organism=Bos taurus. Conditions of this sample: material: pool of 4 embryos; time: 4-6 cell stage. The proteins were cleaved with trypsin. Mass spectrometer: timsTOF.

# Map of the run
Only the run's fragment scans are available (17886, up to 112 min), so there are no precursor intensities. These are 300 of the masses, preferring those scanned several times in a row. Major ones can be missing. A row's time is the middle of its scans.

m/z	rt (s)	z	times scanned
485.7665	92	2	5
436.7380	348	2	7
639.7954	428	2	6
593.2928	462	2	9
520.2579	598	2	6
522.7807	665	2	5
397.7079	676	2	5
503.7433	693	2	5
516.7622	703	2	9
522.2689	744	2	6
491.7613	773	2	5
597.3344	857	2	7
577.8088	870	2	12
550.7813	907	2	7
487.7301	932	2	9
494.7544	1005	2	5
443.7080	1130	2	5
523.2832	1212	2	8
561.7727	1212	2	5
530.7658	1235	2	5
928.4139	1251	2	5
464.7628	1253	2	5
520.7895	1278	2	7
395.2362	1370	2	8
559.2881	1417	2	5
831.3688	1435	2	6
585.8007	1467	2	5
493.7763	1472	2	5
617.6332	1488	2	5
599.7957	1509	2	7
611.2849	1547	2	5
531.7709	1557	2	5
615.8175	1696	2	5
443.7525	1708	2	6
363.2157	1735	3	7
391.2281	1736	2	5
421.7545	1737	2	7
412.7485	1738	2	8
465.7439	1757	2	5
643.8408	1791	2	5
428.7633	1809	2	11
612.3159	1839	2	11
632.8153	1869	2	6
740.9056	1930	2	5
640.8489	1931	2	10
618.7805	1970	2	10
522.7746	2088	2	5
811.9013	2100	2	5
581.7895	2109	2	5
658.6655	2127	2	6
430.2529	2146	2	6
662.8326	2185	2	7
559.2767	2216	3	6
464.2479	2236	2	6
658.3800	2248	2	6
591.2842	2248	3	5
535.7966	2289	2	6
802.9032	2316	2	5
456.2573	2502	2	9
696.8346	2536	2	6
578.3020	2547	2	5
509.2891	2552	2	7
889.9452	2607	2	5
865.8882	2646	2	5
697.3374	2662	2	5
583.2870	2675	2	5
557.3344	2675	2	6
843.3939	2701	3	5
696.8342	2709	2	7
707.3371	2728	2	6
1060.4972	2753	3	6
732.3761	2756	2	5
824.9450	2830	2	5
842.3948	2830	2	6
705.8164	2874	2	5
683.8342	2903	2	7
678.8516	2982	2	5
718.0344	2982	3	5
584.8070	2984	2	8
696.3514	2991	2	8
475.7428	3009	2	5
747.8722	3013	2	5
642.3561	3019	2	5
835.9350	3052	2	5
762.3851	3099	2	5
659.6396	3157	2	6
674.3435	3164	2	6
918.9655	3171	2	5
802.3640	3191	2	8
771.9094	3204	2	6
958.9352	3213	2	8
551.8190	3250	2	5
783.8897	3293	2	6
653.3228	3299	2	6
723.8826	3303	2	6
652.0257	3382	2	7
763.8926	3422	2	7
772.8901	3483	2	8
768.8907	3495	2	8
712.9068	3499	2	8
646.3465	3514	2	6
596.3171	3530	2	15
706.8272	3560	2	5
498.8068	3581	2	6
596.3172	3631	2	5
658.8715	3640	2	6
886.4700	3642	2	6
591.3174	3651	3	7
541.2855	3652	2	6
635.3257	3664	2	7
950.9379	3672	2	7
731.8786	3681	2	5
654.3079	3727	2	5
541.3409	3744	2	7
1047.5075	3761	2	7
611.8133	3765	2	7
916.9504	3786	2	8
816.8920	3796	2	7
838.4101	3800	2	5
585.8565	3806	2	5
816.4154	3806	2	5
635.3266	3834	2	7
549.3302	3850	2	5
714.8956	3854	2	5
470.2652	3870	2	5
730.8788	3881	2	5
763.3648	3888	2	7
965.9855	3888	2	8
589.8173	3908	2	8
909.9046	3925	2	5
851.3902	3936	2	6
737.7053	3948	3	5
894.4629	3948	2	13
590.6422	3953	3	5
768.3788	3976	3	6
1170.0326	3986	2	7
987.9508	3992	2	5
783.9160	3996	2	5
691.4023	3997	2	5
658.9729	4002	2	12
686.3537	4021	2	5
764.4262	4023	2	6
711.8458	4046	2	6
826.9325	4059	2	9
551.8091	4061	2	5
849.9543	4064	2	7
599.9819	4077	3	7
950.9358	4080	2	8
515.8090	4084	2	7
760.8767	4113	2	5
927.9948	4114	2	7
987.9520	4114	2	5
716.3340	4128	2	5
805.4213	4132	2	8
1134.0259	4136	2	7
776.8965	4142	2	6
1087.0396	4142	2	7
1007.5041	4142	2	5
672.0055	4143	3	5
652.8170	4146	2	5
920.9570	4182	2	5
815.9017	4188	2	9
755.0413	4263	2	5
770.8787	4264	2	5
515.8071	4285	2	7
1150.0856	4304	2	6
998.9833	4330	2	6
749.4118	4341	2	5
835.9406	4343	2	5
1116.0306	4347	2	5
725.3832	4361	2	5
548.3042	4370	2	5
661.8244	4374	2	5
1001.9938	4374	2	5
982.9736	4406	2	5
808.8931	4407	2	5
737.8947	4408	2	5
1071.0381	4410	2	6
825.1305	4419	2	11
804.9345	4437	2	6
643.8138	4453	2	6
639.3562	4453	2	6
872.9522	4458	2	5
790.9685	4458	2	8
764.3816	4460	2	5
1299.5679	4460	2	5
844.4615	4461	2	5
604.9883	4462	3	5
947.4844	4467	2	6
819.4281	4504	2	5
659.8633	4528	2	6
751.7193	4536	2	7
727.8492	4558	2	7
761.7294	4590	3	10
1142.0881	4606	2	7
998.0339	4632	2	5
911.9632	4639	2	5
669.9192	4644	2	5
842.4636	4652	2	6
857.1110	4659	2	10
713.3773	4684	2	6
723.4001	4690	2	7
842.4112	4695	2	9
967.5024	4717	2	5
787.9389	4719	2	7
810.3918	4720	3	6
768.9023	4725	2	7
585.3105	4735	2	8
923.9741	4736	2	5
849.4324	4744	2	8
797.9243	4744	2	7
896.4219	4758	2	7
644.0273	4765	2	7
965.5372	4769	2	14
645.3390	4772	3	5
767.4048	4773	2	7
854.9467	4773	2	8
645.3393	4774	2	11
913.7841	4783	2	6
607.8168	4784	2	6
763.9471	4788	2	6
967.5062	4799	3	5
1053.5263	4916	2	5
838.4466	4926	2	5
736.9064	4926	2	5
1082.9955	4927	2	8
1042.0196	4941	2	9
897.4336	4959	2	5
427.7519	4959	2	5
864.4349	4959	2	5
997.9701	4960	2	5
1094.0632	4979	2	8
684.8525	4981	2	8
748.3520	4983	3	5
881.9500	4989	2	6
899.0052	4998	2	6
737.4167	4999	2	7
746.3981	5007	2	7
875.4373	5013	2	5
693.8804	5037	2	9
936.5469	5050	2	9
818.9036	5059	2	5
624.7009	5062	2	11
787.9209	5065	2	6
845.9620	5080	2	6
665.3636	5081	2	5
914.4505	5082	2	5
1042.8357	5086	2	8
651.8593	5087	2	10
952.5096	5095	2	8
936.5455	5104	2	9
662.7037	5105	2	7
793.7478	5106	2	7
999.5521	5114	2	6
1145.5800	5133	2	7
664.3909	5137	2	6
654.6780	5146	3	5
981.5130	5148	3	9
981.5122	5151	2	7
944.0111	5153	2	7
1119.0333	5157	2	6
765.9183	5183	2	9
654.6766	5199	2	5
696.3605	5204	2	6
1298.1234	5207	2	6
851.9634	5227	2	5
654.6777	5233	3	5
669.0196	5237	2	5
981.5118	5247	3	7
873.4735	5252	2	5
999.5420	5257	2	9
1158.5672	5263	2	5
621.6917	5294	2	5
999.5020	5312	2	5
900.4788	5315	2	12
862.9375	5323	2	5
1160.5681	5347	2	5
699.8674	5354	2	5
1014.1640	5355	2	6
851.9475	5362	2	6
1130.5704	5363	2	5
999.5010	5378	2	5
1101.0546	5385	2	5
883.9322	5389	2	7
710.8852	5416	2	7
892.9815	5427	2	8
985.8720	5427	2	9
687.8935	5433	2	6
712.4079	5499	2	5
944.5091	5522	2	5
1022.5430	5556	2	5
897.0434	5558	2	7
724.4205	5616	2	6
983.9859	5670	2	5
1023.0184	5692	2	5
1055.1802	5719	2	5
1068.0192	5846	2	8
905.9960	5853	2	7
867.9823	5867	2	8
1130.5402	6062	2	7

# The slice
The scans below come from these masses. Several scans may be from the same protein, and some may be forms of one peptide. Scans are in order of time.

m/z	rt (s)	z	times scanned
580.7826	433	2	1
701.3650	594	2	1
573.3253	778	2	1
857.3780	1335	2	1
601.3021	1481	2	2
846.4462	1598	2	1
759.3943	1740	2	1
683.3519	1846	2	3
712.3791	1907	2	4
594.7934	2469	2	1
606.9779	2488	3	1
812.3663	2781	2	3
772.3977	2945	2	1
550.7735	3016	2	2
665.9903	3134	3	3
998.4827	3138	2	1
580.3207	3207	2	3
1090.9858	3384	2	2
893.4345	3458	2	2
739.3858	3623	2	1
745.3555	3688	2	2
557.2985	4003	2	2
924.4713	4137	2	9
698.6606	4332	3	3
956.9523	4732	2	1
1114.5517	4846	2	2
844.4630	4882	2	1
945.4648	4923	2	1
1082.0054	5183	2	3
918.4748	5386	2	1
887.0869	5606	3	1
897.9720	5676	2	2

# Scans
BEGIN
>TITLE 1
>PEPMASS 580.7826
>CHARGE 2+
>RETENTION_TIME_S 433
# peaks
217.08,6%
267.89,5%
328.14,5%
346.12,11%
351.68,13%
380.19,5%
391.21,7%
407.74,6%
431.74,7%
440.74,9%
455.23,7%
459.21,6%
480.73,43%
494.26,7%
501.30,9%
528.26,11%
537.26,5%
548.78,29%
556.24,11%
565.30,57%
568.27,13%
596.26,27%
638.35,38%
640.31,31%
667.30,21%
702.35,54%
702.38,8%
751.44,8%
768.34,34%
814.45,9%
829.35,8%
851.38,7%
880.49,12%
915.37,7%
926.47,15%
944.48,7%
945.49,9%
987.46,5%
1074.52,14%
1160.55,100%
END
Best hit: SEELHATM(+15.99)VK (99%)
From: Uterine milk protein (P46201)
Assignments:
prec: 1160.55
y5: 565.30
y6: 702.35
y6-CH4SO: 638.35
b7: 768.34
prec-CH4SO++: 548.78
b5: 596.26
b6: 667.30
y8-H2O: 926.47
a5: 568.27
y6++: 351.68
b3: 346.12
y9-H2O++: 528.26
y5-CH4SO: 501.30
y7-CH4SO: 751.44
b8: 915.37
y8: 944.48
b8-CH4SO: 851.38
y4: 494.26
b2: 217.08
b4: 459.21
y9++: 537.26

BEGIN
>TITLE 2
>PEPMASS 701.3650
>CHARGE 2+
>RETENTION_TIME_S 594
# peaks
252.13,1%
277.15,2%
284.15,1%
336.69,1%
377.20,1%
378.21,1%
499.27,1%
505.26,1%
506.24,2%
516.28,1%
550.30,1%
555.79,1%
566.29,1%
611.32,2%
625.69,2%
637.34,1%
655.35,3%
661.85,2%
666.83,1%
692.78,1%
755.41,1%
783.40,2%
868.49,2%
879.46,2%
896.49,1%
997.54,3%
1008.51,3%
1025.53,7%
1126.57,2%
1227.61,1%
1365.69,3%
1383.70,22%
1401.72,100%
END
Best hit: QLERQQLETEK (90%)
From: Ezrin (EZR, P31976)
Assignments:
prec: 1401.72
b8: 1025.53
b5: 655.35
a8: 997.54
b8-NH3: 1008.51
b7-NH3: 879.46
b9: 1126.57
a7: 868.49
b6: 783.40
y4: 506.24
a6: 755.41
b7: 896.49
y8++: 516.28
y3: 377.20
y10++: 637.34

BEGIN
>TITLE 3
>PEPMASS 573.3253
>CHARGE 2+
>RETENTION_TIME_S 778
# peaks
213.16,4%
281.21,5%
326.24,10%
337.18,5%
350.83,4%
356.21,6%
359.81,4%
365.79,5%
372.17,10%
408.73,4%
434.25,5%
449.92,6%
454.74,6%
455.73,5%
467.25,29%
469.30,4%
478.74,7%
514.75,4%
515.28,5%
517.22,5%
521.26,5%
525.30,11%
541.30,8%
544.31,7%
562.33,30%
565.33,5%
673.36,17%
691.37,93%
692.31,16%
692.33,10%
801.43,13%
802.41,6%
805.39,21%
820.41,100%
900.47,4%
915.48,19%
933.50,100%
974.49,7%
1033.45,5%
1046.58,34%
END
Best hit: VLLEESTARK (99%)
From: Ubiquitin-like protein 4A (UBL4A, Q3SZ34)
Assignments:
y7: 820.41
y8: 933.50
y6: 691.37
y9: 1046.58
y5: 562.33
y8++: 467.25
y8-H2O: 915.48
y6-H2O: 673.36
b3: 326.24
int(LEE): 372.17
y5-H2O: 544.31
y7-H2O: 802.41
y6-H2O++: 337.18
y9-NH3++: 515.28
b2: 213.16

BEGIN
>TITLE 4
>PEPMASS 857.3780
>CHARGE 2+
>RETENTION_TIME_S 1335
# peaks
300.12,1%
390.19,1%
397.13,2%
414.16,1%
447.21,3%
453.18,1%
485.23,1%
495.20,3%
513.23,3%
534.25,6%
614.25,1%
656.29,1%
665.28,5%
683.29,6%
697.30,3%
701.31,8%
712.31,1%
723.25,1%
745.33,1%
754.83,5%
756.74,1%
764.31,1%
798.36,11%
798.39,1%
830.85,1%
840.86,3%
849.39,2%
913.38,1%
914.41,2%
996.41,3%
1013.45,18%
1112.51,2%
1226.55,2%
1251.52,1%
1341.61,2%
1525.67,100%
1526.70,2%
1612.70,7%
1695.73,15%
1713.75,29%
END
Best hit: TSPSDNVTNTYSGDAGK (99%)
From: Rab3 GTPase-activating protein catalytic subunit (RAB3GAP1, A0A3Q1MFP2)
Assignments:
y15: 1525.67
prec: 1713.75
y10: 1013.45
y8: 798.36
b7: 701.31
y16: 1612.70
b7-H2O: 683.29
y6: 534.25
y15-NH3++: 754.83
y7: 697.30
y5: 447.21
int(PSDNV): 513.23
y10-NH3: 996.41
y12: 1226.55
y11: 1112.51
int(PSD): 300.12
y4: 390.19
int(PSDN): 414.16

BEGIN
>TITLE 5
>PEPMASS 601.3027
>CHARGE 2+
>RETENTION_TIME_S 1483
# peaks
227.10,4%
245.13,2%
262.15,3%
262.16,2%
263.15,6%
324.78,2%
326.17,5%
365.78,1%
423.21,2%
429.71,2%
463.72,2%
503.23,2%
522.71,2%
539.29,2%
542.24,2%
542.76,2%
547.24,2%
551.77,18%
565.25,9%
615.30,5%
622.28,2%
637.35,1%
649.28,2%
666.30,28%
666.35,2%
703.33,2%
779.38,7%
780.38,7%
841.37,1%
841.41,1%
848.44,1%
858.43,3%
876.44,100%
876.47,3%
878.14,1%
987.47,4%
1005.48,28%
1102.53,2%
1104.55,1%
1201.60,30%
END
Best hit: VPEPLTSTDSR (99%)
From: Metalloendopeptidase (TLL2, F1MF35)
Assignments:
y8: 876.44
prec: 1201.60
y9: 1005.48
y6: 666.30
y10++: 551.77
y5: 565.25
y7: 779.38
int(PLTSTD): 615.30
b3: 326.17
int(PE): 227.10
y9-H2O: 987.47
y8-H2O: 858.43
y2: 262.15
y6-NH3: 649.28
y5-H2O: 547.24
y10: 1102.53
y8-H2O++: 429.71
y2-NH3: 245.13
y10-H2O++: 542.76
b6: 637.35

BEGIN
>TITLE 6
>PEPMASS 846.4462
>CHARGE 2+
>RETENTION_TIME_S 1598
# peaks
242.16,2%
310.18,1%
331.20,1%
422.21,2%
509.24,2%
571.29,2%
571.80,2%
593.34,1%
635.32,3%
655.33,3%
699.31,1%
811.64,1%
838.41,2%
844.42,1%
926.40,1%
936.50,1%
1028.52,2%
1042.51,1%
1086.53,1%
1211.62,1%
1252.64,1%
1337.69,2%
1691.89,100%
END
Best hit: KPEQATTSAQVAGLYK (90%)
From: DNA ligase (LIG1, A0A3S5ZPU0)
Assignments:
prec: 1691.89
b13++: 635.32
b6: 655.33
y13: 1337.69
b8++: 422.21
b11++: 571.29
b13-NH3: 1252.64
y2: 310.18
y9: 936.50
b10: 1042.51

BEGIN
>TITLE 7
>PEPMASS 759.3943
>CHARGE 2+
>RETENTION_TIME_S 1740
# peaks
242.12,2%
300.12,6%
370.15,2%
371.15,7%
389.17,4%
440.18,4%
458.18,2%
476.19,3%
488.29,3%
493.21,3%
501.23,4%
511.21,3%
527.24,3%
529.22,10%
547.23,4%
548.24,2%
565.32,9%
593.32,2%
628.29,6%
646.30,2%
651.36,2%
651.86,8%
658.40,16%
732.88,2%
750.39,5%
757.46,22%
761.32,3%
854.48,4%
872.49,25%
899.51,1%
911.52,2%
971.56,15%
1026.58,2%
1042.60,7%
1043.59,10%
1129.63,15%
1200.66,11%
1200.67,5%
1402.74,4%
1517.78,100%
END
Best hit: DTTASAVDVGLRQGK (99%)
From: enoyl-CoA hydratase (HADHA, A0A3Q1NDR1)
Assignments:
prec: 1517.78
y8: 872.49
y7: 757.46
y6: 658.40
y9: 971.56
y11: 1129.63
b6-H2O: 529.22
y11++: 565.32
y10: 1042.60
b4-H2O: 371.15
b3-H2O: 300.12
b7-H2O: 628.29
prec-H2O++: 750.39
y12: 1200.67
y14: 1402.74
b6: 547.23
y8-H2O: 854.48
b4: 389.17
b8: 761.32
y4: 488.29
b5: 476.19
b7: 646.30
y13++: 651.36
b5-H2O: 458.18

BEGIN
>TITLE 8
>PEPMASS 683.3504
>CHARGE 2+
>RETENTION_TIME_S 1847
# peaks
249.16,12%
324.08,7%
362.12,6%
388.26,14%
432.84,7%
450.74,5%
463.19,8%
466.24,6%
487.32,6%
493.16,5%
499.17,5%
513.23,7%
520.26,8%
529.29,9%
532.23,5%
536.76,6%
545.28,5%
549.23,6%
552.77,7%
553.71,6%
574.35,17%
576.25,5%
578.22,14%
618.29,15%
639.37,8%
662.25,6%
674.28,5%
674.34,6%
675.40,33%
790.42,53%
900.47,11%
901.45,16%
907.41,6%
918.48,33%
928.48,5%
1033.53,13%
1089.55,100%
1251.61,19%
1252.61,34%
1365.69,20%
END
Best hit: IYGNQDTSVQLK (99%)
From: Inter-alpha-trypsin inhibitor heavy chain 2 (ITIH2, A0AAA9RW75)
Assignments:
y10: 1089.55
y7: 790.42
y11: 1252.61
y8: 918.48
y6: 675.40
prec: 1365.69
y5: 574.35
y8-NH3: 901.45
y11-NH3++: 618.29
y3: 388.26
a2: 249.16
y8-H2O: 900.47
int(YGNQ): 463.19
prec-H2O++: 674.34
y4: 487.32
y10-NH3++: 536.76
y8-H2O++: 450.74
y10++: 545.28
b6-NH3: 674.28

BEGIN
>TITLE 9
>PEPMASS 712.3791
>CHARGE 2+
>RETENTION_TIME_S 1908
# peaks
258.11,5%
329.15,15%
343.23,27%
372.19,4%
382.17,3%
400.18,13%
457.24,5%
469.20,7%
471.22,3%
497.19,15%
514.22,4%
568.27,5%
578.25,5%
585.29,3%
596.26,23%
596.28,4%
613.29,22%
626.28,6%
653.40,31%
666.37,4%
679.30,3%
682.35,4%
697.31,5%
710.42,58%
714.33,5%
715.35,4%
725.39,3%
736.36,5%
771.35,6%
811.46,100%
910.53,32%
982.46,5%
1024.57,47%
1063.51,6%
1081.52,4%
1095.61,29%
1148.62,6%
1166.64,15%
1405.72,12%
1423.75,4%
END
Best hit: GAEAANVTGPGGVPVK (99%)
From: Y-box binding protein 2 (YBX2, A0A3Q1LU70)
Assignments:
y9: 811.46
y8: 710.42
y11: 1024.57
y10: 910.53
y7: 653.40
y12: 1095.61
y3: 343.23
b7-NH3: 596.26
b7: 613.29
b6-NH3: 497.19
y13: 1166.64
b4: 329.15
b5: 400.18
b13-H2O: 1063.51
y13-H2O: 1148.62
b9: 771.35
b8-NH3: 697.31
b8: 714.33
b3: 258.11
b12: 982.46
b6: 514.22
a5: 372.19
b13: 1081.52
prec: 1423.75
b5-H2O: 382.17
a7: 585.29

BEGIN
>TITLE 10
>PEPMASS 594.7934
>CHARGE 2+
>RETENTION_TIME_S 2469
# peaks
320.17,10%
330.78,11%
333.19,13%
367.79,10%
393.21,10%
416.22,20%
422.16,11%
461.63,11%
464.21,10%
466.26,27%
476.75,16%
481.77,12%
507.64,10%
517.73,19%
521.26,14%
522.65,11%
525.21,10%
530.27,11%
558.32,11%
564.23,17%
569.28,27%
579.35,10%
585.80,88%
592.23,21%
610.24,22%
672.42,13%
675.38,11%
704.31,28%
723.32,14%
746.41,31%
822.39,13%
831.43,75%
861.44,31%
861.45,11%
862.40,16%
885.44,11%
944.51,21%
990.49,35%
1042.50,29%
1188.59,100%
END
Best hit: EDLDHLVGYK (99%)
From: Nucleotide triphosphate diphosphatase NUDT15 (NUDT15, E1B7T3)
Assignments:
prec: 1188.59
y7: 831.43
y9-NH3: 1042.50
y4: 466.26
b5: 610.24
y8: 944.51
b5-H2O: 592.23
y7++: 416.22
b6: 723.32
b7: 822.39
y9++: 530.27
y5: 579.35

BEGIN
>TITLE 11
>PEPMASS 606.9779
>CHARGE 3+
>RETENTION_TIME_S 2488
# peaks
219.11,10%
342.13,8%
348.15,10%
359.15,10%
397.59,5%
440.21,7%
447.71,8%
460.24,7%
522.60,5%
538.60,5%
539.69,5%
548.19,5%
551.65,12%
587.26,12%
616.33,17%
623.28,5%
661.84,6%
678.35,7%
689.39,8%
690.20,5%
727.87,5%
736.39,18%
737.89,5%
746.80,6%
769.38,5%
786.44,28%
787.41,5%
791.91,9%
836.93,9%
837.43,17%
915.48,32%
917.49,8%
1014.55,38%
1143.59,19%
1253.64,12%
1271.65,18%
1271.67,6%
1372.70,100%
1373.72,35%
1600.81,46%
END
Best hit: FAEVTQEVEVARPTDK (99%)
From: Kinesin-like protein (KIF23, A5D7N6)
Assignments:
y12: 1372.70
y14: 1600.81
y9: 1014.55
y8: 915.48
y7: 786.44
y10: 1143.59
y11: 1271.65
y13++: 736.39
y5: 616.33
y11-H2O: 1253.64
b2: 219.11
b3: 348.15
int(TQE): 359.15
y14-H2O++: 791.91
y4: 460.24
y12-NH3++: 678.35
y13-NH3++: 727.87

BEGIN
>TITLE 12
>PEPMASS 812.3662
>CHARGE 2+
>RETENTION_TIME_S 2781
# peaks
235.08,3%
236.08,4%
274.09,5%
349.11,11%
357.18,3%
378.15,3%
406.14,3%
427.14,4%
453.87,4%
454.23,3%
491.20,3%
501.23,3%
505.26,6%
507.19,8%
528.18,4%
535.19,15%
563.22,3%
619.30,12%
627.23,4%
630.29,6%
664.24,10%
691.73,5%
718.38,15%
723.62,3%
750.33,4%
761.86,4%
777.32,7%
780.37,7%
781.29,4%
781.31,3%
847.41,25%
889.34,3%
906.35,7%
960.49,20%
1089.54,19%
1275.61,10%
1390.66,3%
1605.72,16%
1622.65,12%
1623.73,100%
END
Best hit: M(+15.99)SGGWELEVNGTEAK (99%)
From: Complement component 1 Q subcomponent-binding protein, mitochondrial (C1QBP, Q3T0B6)
Assignments:
prec: 1623.73
y8: 847.41
y9: 960.49
y10: 1089.54
y7: 718.38
b5: 535.19
y6: 619.30
b4: 349.11
b6: 664.24
y11: 1275.61
b7: 777.32
b8: 906.35
y5: 505.26
b2: 235.08

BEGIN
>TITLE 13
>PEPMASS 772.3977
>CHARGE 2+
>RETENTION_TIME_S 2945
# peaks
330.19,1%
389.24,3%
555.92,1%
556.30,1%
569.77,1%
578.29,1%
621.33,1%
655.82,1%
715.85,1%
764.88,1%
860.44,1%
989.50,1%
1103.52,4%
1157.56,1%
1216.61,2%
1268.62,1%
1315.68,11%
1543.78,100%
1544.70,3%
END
Best hit: LDVLDQERADLEK (99%)
From: Spectrin alpha chain, non-erythrocytic 1 (SPTAN1, A0A3Q1N827)
Assignments:
prec: 1543.78
y11: 1315.68
y9: 1103.52
y3: 389.24
y10: 1216.61
y12++: 715.85
b11: 1268.62
b10-NH3++: 569.77
y7: 860.44
b5: 556.30
b10++: 578.29

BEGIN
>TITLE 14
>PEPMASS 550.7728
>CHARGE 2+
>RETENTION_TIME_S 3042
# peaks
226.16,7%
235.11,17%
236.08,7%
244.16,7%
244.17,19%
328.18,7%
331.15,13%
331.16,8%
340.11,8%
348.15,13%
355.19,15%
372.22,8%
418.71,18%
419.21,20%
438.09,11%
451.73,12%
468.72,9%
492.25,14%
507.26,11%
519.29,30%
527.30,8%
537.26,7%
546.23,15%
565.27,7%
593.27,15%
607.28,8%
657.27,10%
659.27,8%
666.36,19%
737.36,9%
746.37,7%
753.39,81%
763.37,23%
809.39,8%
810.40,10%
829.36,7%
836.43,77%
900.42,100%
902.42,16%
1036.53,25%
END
Best hit: SIM(+15.99)SFFQPK (99%)
From: DNA ligase (LIG1, A0A3S5ZPU0)
Assignments:
y7: 900.42
y6: 753.39
y7-CH4SO: 836.43
y4: 519.29
y5: 666.36
y3-NH3: 355.19
b3: 348.15
y8++: 507.26
y3: 372.22
y2: 244.16

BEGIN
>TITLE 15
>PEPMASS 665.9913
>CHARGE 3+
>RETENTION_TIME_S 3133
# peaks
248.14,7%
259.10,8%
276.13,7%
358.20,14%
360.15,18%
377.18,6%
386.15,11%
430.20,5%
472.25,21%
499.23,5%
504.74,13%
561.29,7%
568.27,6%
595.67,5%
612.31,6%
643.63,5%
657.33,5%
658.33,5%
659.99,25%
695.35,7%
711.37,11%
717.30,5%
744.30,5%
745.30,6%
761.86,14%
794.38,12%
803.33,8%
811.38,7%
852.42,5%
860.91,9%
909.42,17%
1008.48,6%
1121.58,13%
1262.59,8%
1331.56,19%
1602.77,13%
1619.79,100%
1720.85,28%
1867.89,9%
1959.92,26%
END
Best hit: QFTPC(+57.02)QLLVDHANNPNK (99%)
From: enoyl-CoA hydratase (HADHA, A0A3Q1NDR1)
Assignments:
y14: 1619.79
y15: 1720.85
prec-H2O+++: 659.99
y4: 472.25
b3-NH3: 360.15
y8: 909.42
y3: 358.20
y13++: 761.86
y14-NH3: 1602.77
y9++: 504.74
y10: 1121.58
y7: 794.38
y15++: 860.91
y16: 1867.89
b2-NH3: 259.10
b2: 276.13
b14-NH3++: 811.38
y10++: 561.29
a2: 248.14
b3: 377.18
y9: 1008.48
int(PC(+57.02)QLL): 612.31
b6-NH3: 745.30
int(PC(+57.02)QL): 499.23
y15-NH3++: 852.42
b6-H2O: 744.30
y6: 657.33

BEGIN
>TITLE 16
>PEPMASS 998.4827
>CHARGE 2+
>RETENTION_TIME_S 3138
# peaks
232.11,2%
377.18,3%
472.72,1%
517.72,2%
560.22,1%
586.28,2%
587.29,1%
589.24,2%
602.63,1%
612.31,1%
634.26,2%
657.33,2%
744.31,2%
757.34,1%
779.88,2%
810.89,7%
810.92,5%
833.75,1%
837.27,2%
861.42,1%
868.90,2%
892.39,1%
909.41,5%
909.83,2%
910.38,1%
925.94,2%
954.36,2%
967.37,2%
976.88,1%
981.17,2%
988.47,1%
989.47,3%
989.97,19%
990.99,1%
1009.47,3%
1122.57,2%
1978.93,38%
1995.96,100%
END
Same neutral mass as scan 15, at another charge and at about the same time. Recurring here: scan 15's b3, y6 and y8.
Best hit: QFTPC(+57.02)QLLVDHANNPNK (90%)
From: enoyl-CoA hydratase (HADHA, A0A3Q1NDR1)
Assignments:
prec: 1995.96
prec-NH3++: 989.97
b14-H2O++: 810.89
y8: 909.41
b3: 377.18
prec-H2O++: 989.47
y6: 657.33
y5: 586.28
b6-H2O: 744.31
b5: 634.26
y16-NH3++: 925.94
y8-NH3: 892.39
b8: 988.47

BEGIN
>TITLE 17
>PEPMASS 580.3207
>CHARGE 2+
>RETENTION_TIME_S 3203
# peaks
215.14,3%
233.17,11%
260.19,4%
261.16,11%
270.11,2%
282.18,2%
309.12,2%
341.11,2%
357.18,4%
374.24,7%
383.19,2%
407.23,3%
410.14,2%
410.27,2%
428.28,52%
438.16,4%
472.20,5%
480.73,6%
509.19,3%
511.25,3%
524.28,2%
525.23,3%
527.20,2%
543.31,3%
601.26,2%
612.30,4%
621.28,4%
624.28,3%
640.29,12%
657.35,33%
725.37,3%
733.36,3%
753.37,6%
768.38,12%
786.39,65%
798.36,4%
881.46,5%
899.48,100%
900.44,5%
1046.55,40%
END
Best hit: IFLENDPALK (99%)
From: NACHT domain-containing protein (LOC100301263, G3N2C1)
Assignments:
y8: 899.48
y7: 786.39
y4: 428.28
y9: 1046.55
y6: 657.35
y7-H2O: 768.38
b2: 261.16
a2: 233.17
b3: 374.24
int(LEND): 472.20
b8: 900.44
y8-H2O: 881.46
int(LEN): 357.18
y2: 260.19
y5: 543.31
int(PAL): 282.18
y4-H2O: 410.27

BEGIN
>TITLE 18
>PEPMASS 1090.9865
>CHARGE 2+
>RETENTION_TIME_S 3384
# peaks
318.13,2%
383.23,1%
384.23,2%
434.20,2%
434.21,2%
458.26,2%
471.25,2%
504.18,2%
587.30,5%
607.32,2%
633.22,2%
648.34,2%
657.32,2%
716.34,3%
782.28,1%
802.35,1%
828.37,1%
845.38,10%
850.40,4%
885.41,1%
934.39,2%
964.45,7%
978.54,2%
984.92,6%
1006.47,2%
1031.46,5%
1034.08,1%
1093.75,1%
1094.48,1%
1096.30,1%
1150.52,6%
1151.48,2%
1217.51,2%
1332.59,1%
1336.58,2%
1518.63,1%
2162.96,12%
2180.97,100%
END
Best hit: LVTSGEEEWGENSDTIMQR (99%)
From: DNA ligase (LIG1, A0A3S5ZPU0)
Assignments:
prec: 2180.97
b8: 845.38
y8: 964.45
y10: 1150.52
y17++: 984.92
b6: 587.30
b9: 1031.46
y7: 850.40
b7: 716.34
y5: 648.34
y11: 1336.58
y16++: 934.39
y3: 434.21
b11: 1217.51
b5: 458.26
b4-H2O: 383.23

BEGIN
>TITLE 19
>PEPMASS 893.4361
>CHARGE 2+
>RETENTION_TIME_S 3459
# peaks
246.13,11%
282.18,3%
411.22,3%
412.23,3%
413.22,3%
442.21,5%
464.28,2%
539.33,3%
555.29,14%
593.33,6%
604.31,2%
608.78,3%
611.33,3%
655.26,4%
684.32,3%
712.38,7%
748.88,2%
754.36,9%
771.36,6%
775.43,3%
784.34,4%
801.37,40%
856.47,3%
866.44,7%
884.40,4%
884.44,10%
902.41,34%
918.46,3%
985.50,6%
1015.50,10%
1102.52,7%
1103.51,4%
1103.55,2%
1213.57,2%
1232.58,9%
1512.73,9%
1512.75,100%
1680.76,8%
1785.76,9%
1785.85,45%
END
Best hit: C(+57.02)IPALESITPANEDQK (90%)
From: 60 kDa heat shock protein, mitochondrial (HSPD1, P31081)
Assignments:
y14: 1512.75
prec: 1785.85
y7: 801.37
y8: 902.41
b5: 555.29
a2: 246.13
y9: 1015.50
b8: 884.44
y10: 1102.52
b8-H2O: 866.44
b9: 985.50
b7: 771.36
b4: 442.21
y7-NH3: 784.34
int(PANEDQ): 655.26
y8-H2O: 884.40
int(IPA): 282.18
b6: 684.32
y11-H2O: 1213.57

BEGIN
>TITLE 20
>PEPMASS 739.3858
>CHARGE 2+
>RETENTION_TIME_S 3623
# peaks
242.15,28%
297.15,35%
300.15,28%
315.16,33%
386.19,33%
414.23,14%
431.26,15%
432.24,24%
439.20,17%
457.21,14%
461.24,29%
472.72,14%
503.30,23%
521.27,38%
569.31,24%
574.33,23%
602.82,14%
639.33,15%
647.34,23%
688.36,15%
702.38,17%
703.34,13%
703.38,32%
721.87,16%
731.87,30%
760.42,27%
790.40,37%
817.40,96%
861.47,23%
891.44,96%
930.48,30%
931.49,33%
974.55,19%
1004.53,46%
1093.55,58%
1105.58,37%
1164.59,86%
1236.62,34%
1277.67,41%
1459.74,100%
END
Best hit: QLMTLTSELSQAR (99%)
From: Ezrin (EZR, P31976)
Assignments:
y8: 891.44
y9: 1004.53
y10: 1105.58
y7: 790.40
y11: 1236.62
y6: 703.38
y4: 461.24
b2: 242.15
b5-H2O: 569.31
y5: 574.33
b6: 688.36
b4-NH3: 457.21

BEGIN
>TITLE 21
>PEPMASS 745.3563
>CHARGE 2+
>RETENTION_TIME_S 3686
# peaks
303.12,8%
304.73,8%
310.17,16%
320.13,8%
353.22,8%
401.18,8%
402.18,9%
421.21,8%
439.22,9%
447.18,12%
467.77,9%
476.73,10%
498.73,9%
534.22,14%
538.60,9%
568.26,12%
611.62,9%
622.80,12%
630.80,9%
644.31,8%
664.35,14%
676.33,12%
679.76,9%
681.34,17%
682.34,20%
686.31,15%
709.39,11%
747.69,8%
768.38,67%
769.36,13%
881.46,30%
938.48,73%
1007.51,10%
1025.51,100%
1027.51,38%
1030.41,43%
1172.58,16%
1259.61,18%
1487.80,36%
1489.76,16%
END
Best hit: ETSFSGLSLEEYK (99%)
From: Ubiquinol-cytochrome c reductase complex assembly factor 2 (UQCC2, Q3SZ13)
Assignments:
y9: 1025.51
y8: 938.48
y6: 768.38
y7: 881.46
y11: 1259.61
y5: 681.34
y2: 310.17
y10: 1172.58
b5-H2O: 534.22
y4: 568.26
y9-H2O: 1007.51
y3: 439.22
y3-H2O: 421.21

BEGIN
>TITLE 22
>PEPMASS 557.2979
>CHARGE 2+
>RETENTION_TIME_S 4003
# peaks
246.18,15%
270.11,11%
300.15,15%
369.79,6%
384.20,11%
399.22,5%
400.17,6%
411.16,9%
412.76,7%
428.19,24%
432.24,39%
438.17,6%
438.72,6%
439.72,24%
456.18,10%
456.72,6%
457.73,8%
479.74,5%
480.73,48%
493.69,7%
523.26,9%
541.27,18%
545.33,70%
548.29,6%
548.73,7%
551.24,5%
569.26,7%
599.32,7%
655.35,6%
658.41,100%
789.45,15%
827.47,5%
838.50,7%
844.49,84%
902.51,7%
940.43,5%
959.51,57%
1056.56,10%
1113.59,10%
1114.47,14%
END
Best hit: GPDWILGEVK (99%)
From: NADH dehydrogenase [ubiquinone] flavoprotein 1, mitochondrial (NDUFV1, P25708)
Assignments:
y6: 658.41
y7: 844.49
y5: 545.33
y8: 959.51
y4: 432.24
a4: 428.19
a5: 541.27
int(LGE): 300.15
y2: 246.18
b3: 270.11
prec: 1113.59
b4: 456.18
y9: 1056.56
b5: 569.26
prec-H2O++: 548.29
b4-H2O: 438.17
y7-NH3: 827.47
int(LGEV): 399.22

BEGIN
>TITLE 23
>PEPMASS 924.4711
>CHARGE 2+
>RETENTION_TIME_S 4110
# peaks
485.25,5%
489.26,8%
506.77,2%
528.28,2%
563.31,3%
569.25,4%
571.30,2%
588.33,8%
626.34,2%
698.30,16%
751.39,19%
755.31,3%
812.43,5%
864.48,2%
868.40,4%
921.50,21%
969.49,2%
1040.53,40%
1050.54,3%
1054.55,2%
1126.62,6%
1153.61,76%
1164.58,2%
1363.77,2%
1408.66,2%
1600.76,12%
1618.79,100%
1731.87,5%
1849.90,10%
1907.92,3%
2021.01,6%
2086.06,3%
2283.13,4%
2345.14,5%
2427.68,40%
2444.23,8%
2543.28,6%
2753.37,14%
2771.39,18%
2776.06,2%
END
Best hit: not identified

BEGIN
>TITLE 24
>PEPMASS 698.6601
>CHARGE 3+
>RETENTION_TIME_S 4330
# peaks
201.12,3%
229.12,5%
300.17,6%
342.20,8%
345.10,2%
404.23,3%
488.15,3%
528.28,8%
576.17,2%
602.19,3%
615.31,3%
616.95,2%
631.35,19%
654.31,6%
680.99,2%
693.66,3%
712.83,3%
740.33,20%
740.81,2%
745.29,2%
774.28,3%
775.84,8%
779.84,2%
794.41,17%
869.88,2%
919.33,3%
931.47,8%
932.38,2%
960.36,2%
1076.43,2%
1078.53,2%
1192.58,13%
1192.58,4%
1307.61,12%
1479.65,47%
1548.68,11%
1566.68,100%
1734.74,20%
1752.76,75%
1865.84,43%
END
Best hit: DILWSGDDGGFHYNITQR (99%)
From: NACHT domain-containing protein (LOC100301263, G3N2C1)
Assignments:
y14: 1566.68
y15: 1752.76
y13: 1479.65
y16: 1865.84
y15-H2O: 1734.74
y13++: 740.33
y5: 631.35
y6: 794.41
y11: 1307.61
y14-H2O: 1548.68
b3: 342.20
b4: 528.28
y7: 931.47
int(LW): 300.17
y11++: 654.31
b2: 229.12
y10: 1192.58
y3: 404.23
a2: 201.12
b5: 615.31
y8: 1078.53
int(GDDG): 345.10

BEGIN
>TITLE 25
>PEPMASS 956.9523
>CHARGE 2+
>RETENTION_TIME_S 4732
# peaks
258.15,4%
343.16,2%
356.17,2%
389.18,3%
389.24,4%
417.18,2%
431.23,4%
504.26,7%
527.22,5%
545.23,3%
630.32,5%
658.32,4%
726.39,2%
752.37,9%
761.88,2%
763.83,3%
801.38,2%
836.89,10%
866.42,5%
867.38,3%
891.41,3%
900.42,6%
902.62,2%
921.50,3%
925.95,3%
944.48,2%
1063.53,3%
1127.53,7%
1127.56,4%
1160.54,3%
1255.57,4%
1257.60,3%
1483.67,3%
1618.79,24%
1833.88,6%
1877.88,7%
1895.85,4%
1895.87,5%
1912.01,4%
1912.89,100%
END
Best hit: LQGMDIQM(+15.99)IDFTDIEK (99%)
From: Uterine milk protein (P46201)
Assignments:
prec: 1912.89
y6: 752.37
y9: 1127.53
y4: 504.26
y15++: 900.42
b5-H2O: 527.22
y2-H2O: 258.15
y10: 1255.57
b6: 658.32
y3: 389.24
int(IQM(+15.99)): 389.18
y15-H2O++: 891.41
y12: 1483.67
b5: 545.23
int(GMDI): 417.18

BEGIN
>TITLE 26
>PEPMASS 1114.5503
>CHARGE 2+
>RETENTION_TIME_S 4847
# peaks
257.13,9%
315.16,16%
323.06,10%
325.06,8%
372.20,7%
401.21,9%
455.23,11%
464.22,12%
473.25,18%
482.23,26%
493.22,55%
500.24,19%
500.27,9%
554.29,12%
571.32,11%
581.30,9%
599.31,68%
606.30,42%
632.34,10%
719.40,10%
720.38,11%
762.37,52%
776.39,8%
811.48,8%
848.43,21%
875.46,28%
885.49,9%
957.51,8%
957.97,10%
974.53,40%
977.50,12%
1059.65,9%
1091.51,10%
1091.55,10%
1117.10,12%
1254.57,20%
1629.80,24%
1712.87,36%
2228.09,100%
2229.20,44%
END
Best hit: GSVAGGAVYLVYDQELLGSSDK (99%)
From: MICOS complex subunit MIC13 (MICOS13, A0AAA9TCD6)
Assignments:
prec: 2228.09
b8: 599.31
y5: 493.22
b9: 762.37
y6: 606.30
b11: 974.53
b10: 875.46
b7-H2O: 482.23
y14: 1629.80
y8: 848.43
y11: 1254.57
b7: 500.24
b4: 315.16
a8: 571.32
y7: 719.40
y10: 1091.51
b8-H2O: 581.30

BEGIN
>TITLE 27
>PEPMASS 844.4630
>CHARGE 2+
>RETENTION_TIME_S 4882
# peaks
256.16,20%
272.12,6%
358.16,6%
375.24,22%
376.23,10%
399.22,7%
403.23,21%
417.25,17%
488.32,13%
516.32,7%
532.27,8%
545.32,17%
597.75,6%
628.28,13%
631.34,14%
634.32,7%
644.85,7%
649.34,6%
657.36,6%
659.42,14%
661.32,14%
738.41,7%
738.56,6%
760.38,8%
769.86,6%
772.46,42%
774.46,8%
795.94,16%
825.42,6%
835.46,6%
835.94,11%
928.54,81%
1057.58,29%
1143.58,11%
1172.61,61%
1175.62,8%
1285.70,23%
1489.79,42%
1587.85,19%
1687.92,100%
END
Best hit: VVGFIDEGVNIGLEVK (99%)
From: Serine hydroxymethyltransferase, mitochondrial (SHMT2, Q3SZ20)
Assignments:
prec: 1687.92
y9: 928.54
y11: 1172.61
y14: 1489.79
y7: 772.46
y10: 1057.58
y12: 1285.70
a4: 375.24
b4: 403.23
b3: 256.16
y5: 545.32
int(VGFI): 417.25
b6: 631.34
y4: 488.32
prec-NH3++: 835.94
b11: 1143.58
b7: 760.38
b5: 516.32
prec-H2O++: 835.46

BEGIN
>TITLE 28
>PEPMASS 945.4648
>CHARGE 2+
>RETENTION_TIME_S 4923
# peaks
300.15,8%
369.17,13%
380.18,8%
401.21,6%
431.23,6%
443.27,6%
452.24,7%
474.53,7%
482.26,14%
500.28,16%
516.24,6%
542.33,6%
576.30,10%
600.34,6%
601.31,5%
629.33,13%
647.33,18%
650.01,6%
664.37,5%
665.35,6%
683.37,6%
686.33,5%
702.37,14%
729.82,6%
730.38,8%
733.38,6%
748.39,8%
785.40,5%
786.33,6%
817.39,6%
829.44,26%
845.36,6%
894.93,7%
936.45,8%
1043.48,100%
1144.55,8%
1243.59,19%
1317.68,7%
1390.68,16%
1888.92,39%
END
Best hit: DALSLFTVPEDC(+57.02)PIGQK (99%)
From: AMP deaminase (AMPD3, E1BA23)
Assignments:
y9: 1043.48
b8-H2O: 829.44
y11: 1243.59
b6: 647.33
y12: 1390.68
b5: 500.28
y6: 702.37
b5-H2O: 482.26
b4-H2O: 369.17
b6-H2O: 629.33
b7-H2O: 730.38
prec-H2O++: 936.45
b7: 748.39
b3: 300.15
y7: 817.39
y5: 542.33

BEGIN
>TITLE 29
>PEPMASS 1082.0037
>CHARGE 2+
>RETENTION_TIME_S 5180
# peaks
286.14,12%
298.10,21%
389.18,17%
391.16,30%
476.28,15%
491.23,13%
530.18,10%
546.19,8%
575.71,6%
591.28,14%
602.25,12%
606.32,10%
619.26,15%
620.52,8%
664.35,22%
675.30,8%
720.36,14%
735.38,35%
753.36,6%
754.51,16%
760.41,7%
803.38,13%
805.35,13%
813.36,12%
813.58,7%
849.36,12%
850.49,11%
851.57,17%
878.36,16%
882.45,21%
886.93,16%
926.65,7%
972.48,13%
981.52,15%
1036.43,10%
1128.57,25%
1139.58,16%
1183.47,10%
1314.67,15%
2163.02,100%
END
Best hit: ENFVETEGEFVFATSLDTK (99%)
From: DNA ligase (LIG1, A0A3S5ZPU0)
Assignments:
y7: 735.38
b3: 391.16
y10: 1128.57
y6: 664.35
y8: 882.45
y16++: 886.93
y4: 476.28
y12: 1314.67
b5: 619.26
y9: 981.52
b5-NH3: 602.25
b7: 849.36

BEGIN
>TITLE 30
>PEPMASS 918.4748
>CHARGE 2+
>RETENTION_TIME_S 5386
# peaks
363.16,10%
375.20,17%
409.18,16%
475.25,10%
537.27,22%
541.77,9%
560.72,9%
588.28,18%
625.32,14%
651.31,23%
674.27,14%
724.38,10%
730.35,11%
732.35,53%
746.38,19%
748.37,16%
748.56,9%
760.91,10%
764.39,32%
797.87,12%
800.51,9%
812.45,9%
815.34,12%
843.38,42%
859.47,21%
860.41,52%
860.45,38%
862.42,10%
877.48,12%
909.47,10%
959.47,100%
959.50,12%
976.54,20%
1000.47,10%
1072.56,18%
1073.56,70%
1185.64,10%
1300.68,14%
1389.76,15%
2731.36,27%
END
Best hit: EIFFNILVQGAEEAQK (90%)
From: Protein OS-9 (OS9, Q3MHX6)
Assignments:
y9: 959.47
y7: 732.35
y8: 860.41
y8-NH3: 843.38
b7-NH3: 860.45
b6: 764.39
b5: 651.31
b4: 537.27
b7-H2O: 859.47
b8: 976.54
b6-H2O: 746.38
y10: 1072.56
b7: 877.48
b8-NH3: 959.50
prec-H2O++: 909.47
y11: 1185.64
y4: 475.25

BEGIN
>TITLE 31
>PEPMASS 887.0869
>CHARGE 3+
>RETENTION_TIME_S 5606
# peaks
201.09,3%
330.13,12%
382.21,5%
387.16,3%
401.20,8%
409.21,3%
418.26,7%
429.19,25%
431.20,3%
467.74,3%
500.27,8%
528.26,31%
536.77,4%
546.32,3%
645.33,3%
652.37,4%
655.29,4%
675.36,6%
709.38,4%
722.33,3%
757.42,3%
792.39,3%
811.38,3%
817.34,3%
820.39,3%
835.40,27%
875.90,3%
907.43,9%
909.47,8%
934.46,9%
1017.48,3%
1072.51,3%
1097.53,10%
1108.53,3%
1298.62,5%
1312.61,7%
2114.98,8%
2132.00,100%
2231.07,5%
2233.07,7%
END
Best hit: AEEVVPNAVYQFSQYVC(+57.02)EQTGLK (99%)
From: MICOS complex subunit MIC13 (MICOS13, A0AAA9TCD6)
Assignments:
y18: 2132.00
b5: 528.26
y7: 835.40
b4: 429.19
b3: 330.13
y9: 1097.53
y8: 934.46
y18-NH3: 2114.98
a5: 500.27
a4: 401.20
b9: 909.47
y4: 418.26
y11: 1312.61
y6: 675.36
y19: 2231.07
int(VPNA): 382.21
y8++: 467.74
y14++: 875.90
y5: 546.32
b10: 1072.51
b8-H2O: 792.39
b7-NH3: 722.33
b2: 201.09

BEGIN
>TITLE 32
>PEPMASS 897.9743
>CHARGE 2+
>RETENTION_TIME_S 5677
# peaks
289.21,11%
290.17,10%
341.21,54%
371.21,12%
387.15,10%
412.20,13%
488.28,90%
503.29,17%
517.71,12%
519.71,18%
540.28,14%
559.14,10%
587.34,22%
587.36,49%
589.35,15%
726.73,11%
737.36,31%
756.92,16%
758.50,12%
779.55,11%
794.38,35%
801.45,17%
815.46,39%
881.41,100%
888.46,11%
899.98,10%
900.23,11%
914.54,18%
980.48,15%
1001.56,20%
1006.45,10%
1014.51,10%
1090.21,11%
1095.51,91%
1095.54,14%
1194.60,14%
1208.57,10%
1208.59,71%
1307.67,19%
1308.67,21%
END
Best hit: NILFVIDVSGSM(+15.99)WGIK (99%)
From: Inter-alpha-trypsin inhibitor heavy chain 2 (ITIH2, A0AAA9RW75)
Assignments:
y8: 881.41
y10: 1095.51
b4: 488.28
y11: 1208.59
b3: 341.21
b5: 587.36
b7: 815.46
y7: 794.38
y6: 737.36
y12 iso1: 1308.67
b9: 1001.56
y12: 1307.67
b8: 914.54
y4: 503.29
y9: 980.48

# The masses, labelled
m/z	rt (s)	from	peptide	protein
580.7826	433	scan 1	SEELHATM(+15.99)VK	Uterine milk protein (P46201)
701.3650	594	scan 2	QLERQQLETEK	EZR
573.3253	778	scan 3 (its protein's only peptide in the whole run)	VLLEESTARK	UBL4A (rests on one peptide)
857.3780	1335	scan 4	TSPSDNVTNTYSGDAGK	RAB3GAP1
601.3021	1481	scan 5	VPEPLTSTDSR	TLL2
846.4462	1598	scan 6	KPEQATTSAQVAGLYK	LIG1
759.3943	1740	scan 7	DTTASAVDVGLRQGK	HADHA
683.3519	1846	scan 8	IYGNQDTSVQLK	ITIH2
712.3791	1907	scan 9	GAEAANVTGPGGVPVK	YBX2
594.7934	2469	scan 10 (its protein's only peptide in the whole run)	EDLDHLVGYK	NUDT15 (rests on one peptide)
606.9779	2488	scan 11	FAEVTQEVEVARPTDK	KIF23
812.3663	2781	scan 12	M(+15.99)SGGWELEVNGTEAK	C1QBP
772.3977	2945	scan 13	LDVLDQERADLEK	SPTAN1
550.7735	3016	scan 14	SIM(+15.99)SFFQPK	LIG1
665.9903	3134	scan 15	QFTPC(+57.02)QLLVDHANNPNK	HADHA
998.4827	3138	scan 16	QFTPC(+57.02)QLLVDHANNPNK	HADHA
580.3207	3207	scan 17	IFLENDPALK	NACHT domain-containing protein (G3N2C1)
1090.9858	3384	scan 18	LVTSGEEEWGENSDTIMQR	LIG1
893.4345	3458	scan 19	C(+57.02)IPALESITPANEDQK	HSPD1
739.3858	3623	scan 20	QLMTLTSELSQAR	EZR
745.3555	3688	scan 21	ETSFSGLSLEEYK	UQCC2
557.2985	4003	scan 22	GPDWILGEVK	NDUFV1
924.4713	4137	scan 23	unknown	-
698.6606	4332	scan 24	DILWSGDDGGFHYNITQR	NACHT domain-containing protein (G3N2C1)
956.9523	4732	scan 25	LQGMDIQM(+15.99)IDFTDIEK	Uterine milk protein (P46201)
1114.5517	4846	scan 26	GSVAGGAVYLVYDQELLGSSDK	MICOS13
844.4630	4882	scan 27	VVGFIDEGVNIGLEVK	SHMT2
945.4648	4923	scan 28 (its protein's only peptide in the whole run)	DALSLFTVPEDC(+57.02)PIGQK	AMPD3 (rests on one peptide)
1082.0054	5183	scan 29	ENFVETEGEFVFATSLDTK	LIG1
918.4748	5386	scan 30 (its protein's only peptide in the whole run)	EIFFNILVQGAEEAQK	OS9 (rests on one peptide)
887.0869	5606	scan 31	AEEVVPNAVYQFSQYVC(+57.02)EQTGLK	MICOS13
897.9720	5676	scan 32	NILFVIDVSGSM(+15.99)WGIK	ITIH2

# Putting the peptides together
- Scans 1 and 25: 2 peptides of Uterine milk protein (P46201). These scans cover residues 158-173 and 253-262 of its 459 residues.
- Scans 2 and 20: 2 peptides of Ezrin (EZR, P31976). These scans cover residues 317-327 and 525-537 of its 581 residues.
- Scans 6, 14, 18 and 29: 4 peptides of DNA ligase (LIG1, A0A3S5ZPU0). These scans cover residues 137-164, 833-851 and 1032-1047 of its 1068 residues.
- Scans 7, 15 and 16: 2 peptides of enoyl-CoA hydratase (HADHA, A0A3Q1NDR1). These scans cover residues 527-541 and 750-766 of its 770 residues.
- Scans 8 and 32: 2 peptides of Inter-alpha-trypsin inhibitor heavy chain 2 (ITIH2, A0AAA9RW75). These scans cover residues 383-398 and 549-560 of its 1019 residues.
- Scans 17 and 24: 2 peptides of NACHT domain-containing protein (LOC100301263, G3N2C1). These scans cover residues 37-54 and 537-546 of its 937 residues.
- Scans 26 and 31: 2 peptides of MICOS complex subunit MIC13 (MICOS13, A0AAA9TCD6). These scans cover residues 111-132 and 140-162 of its 214 residues.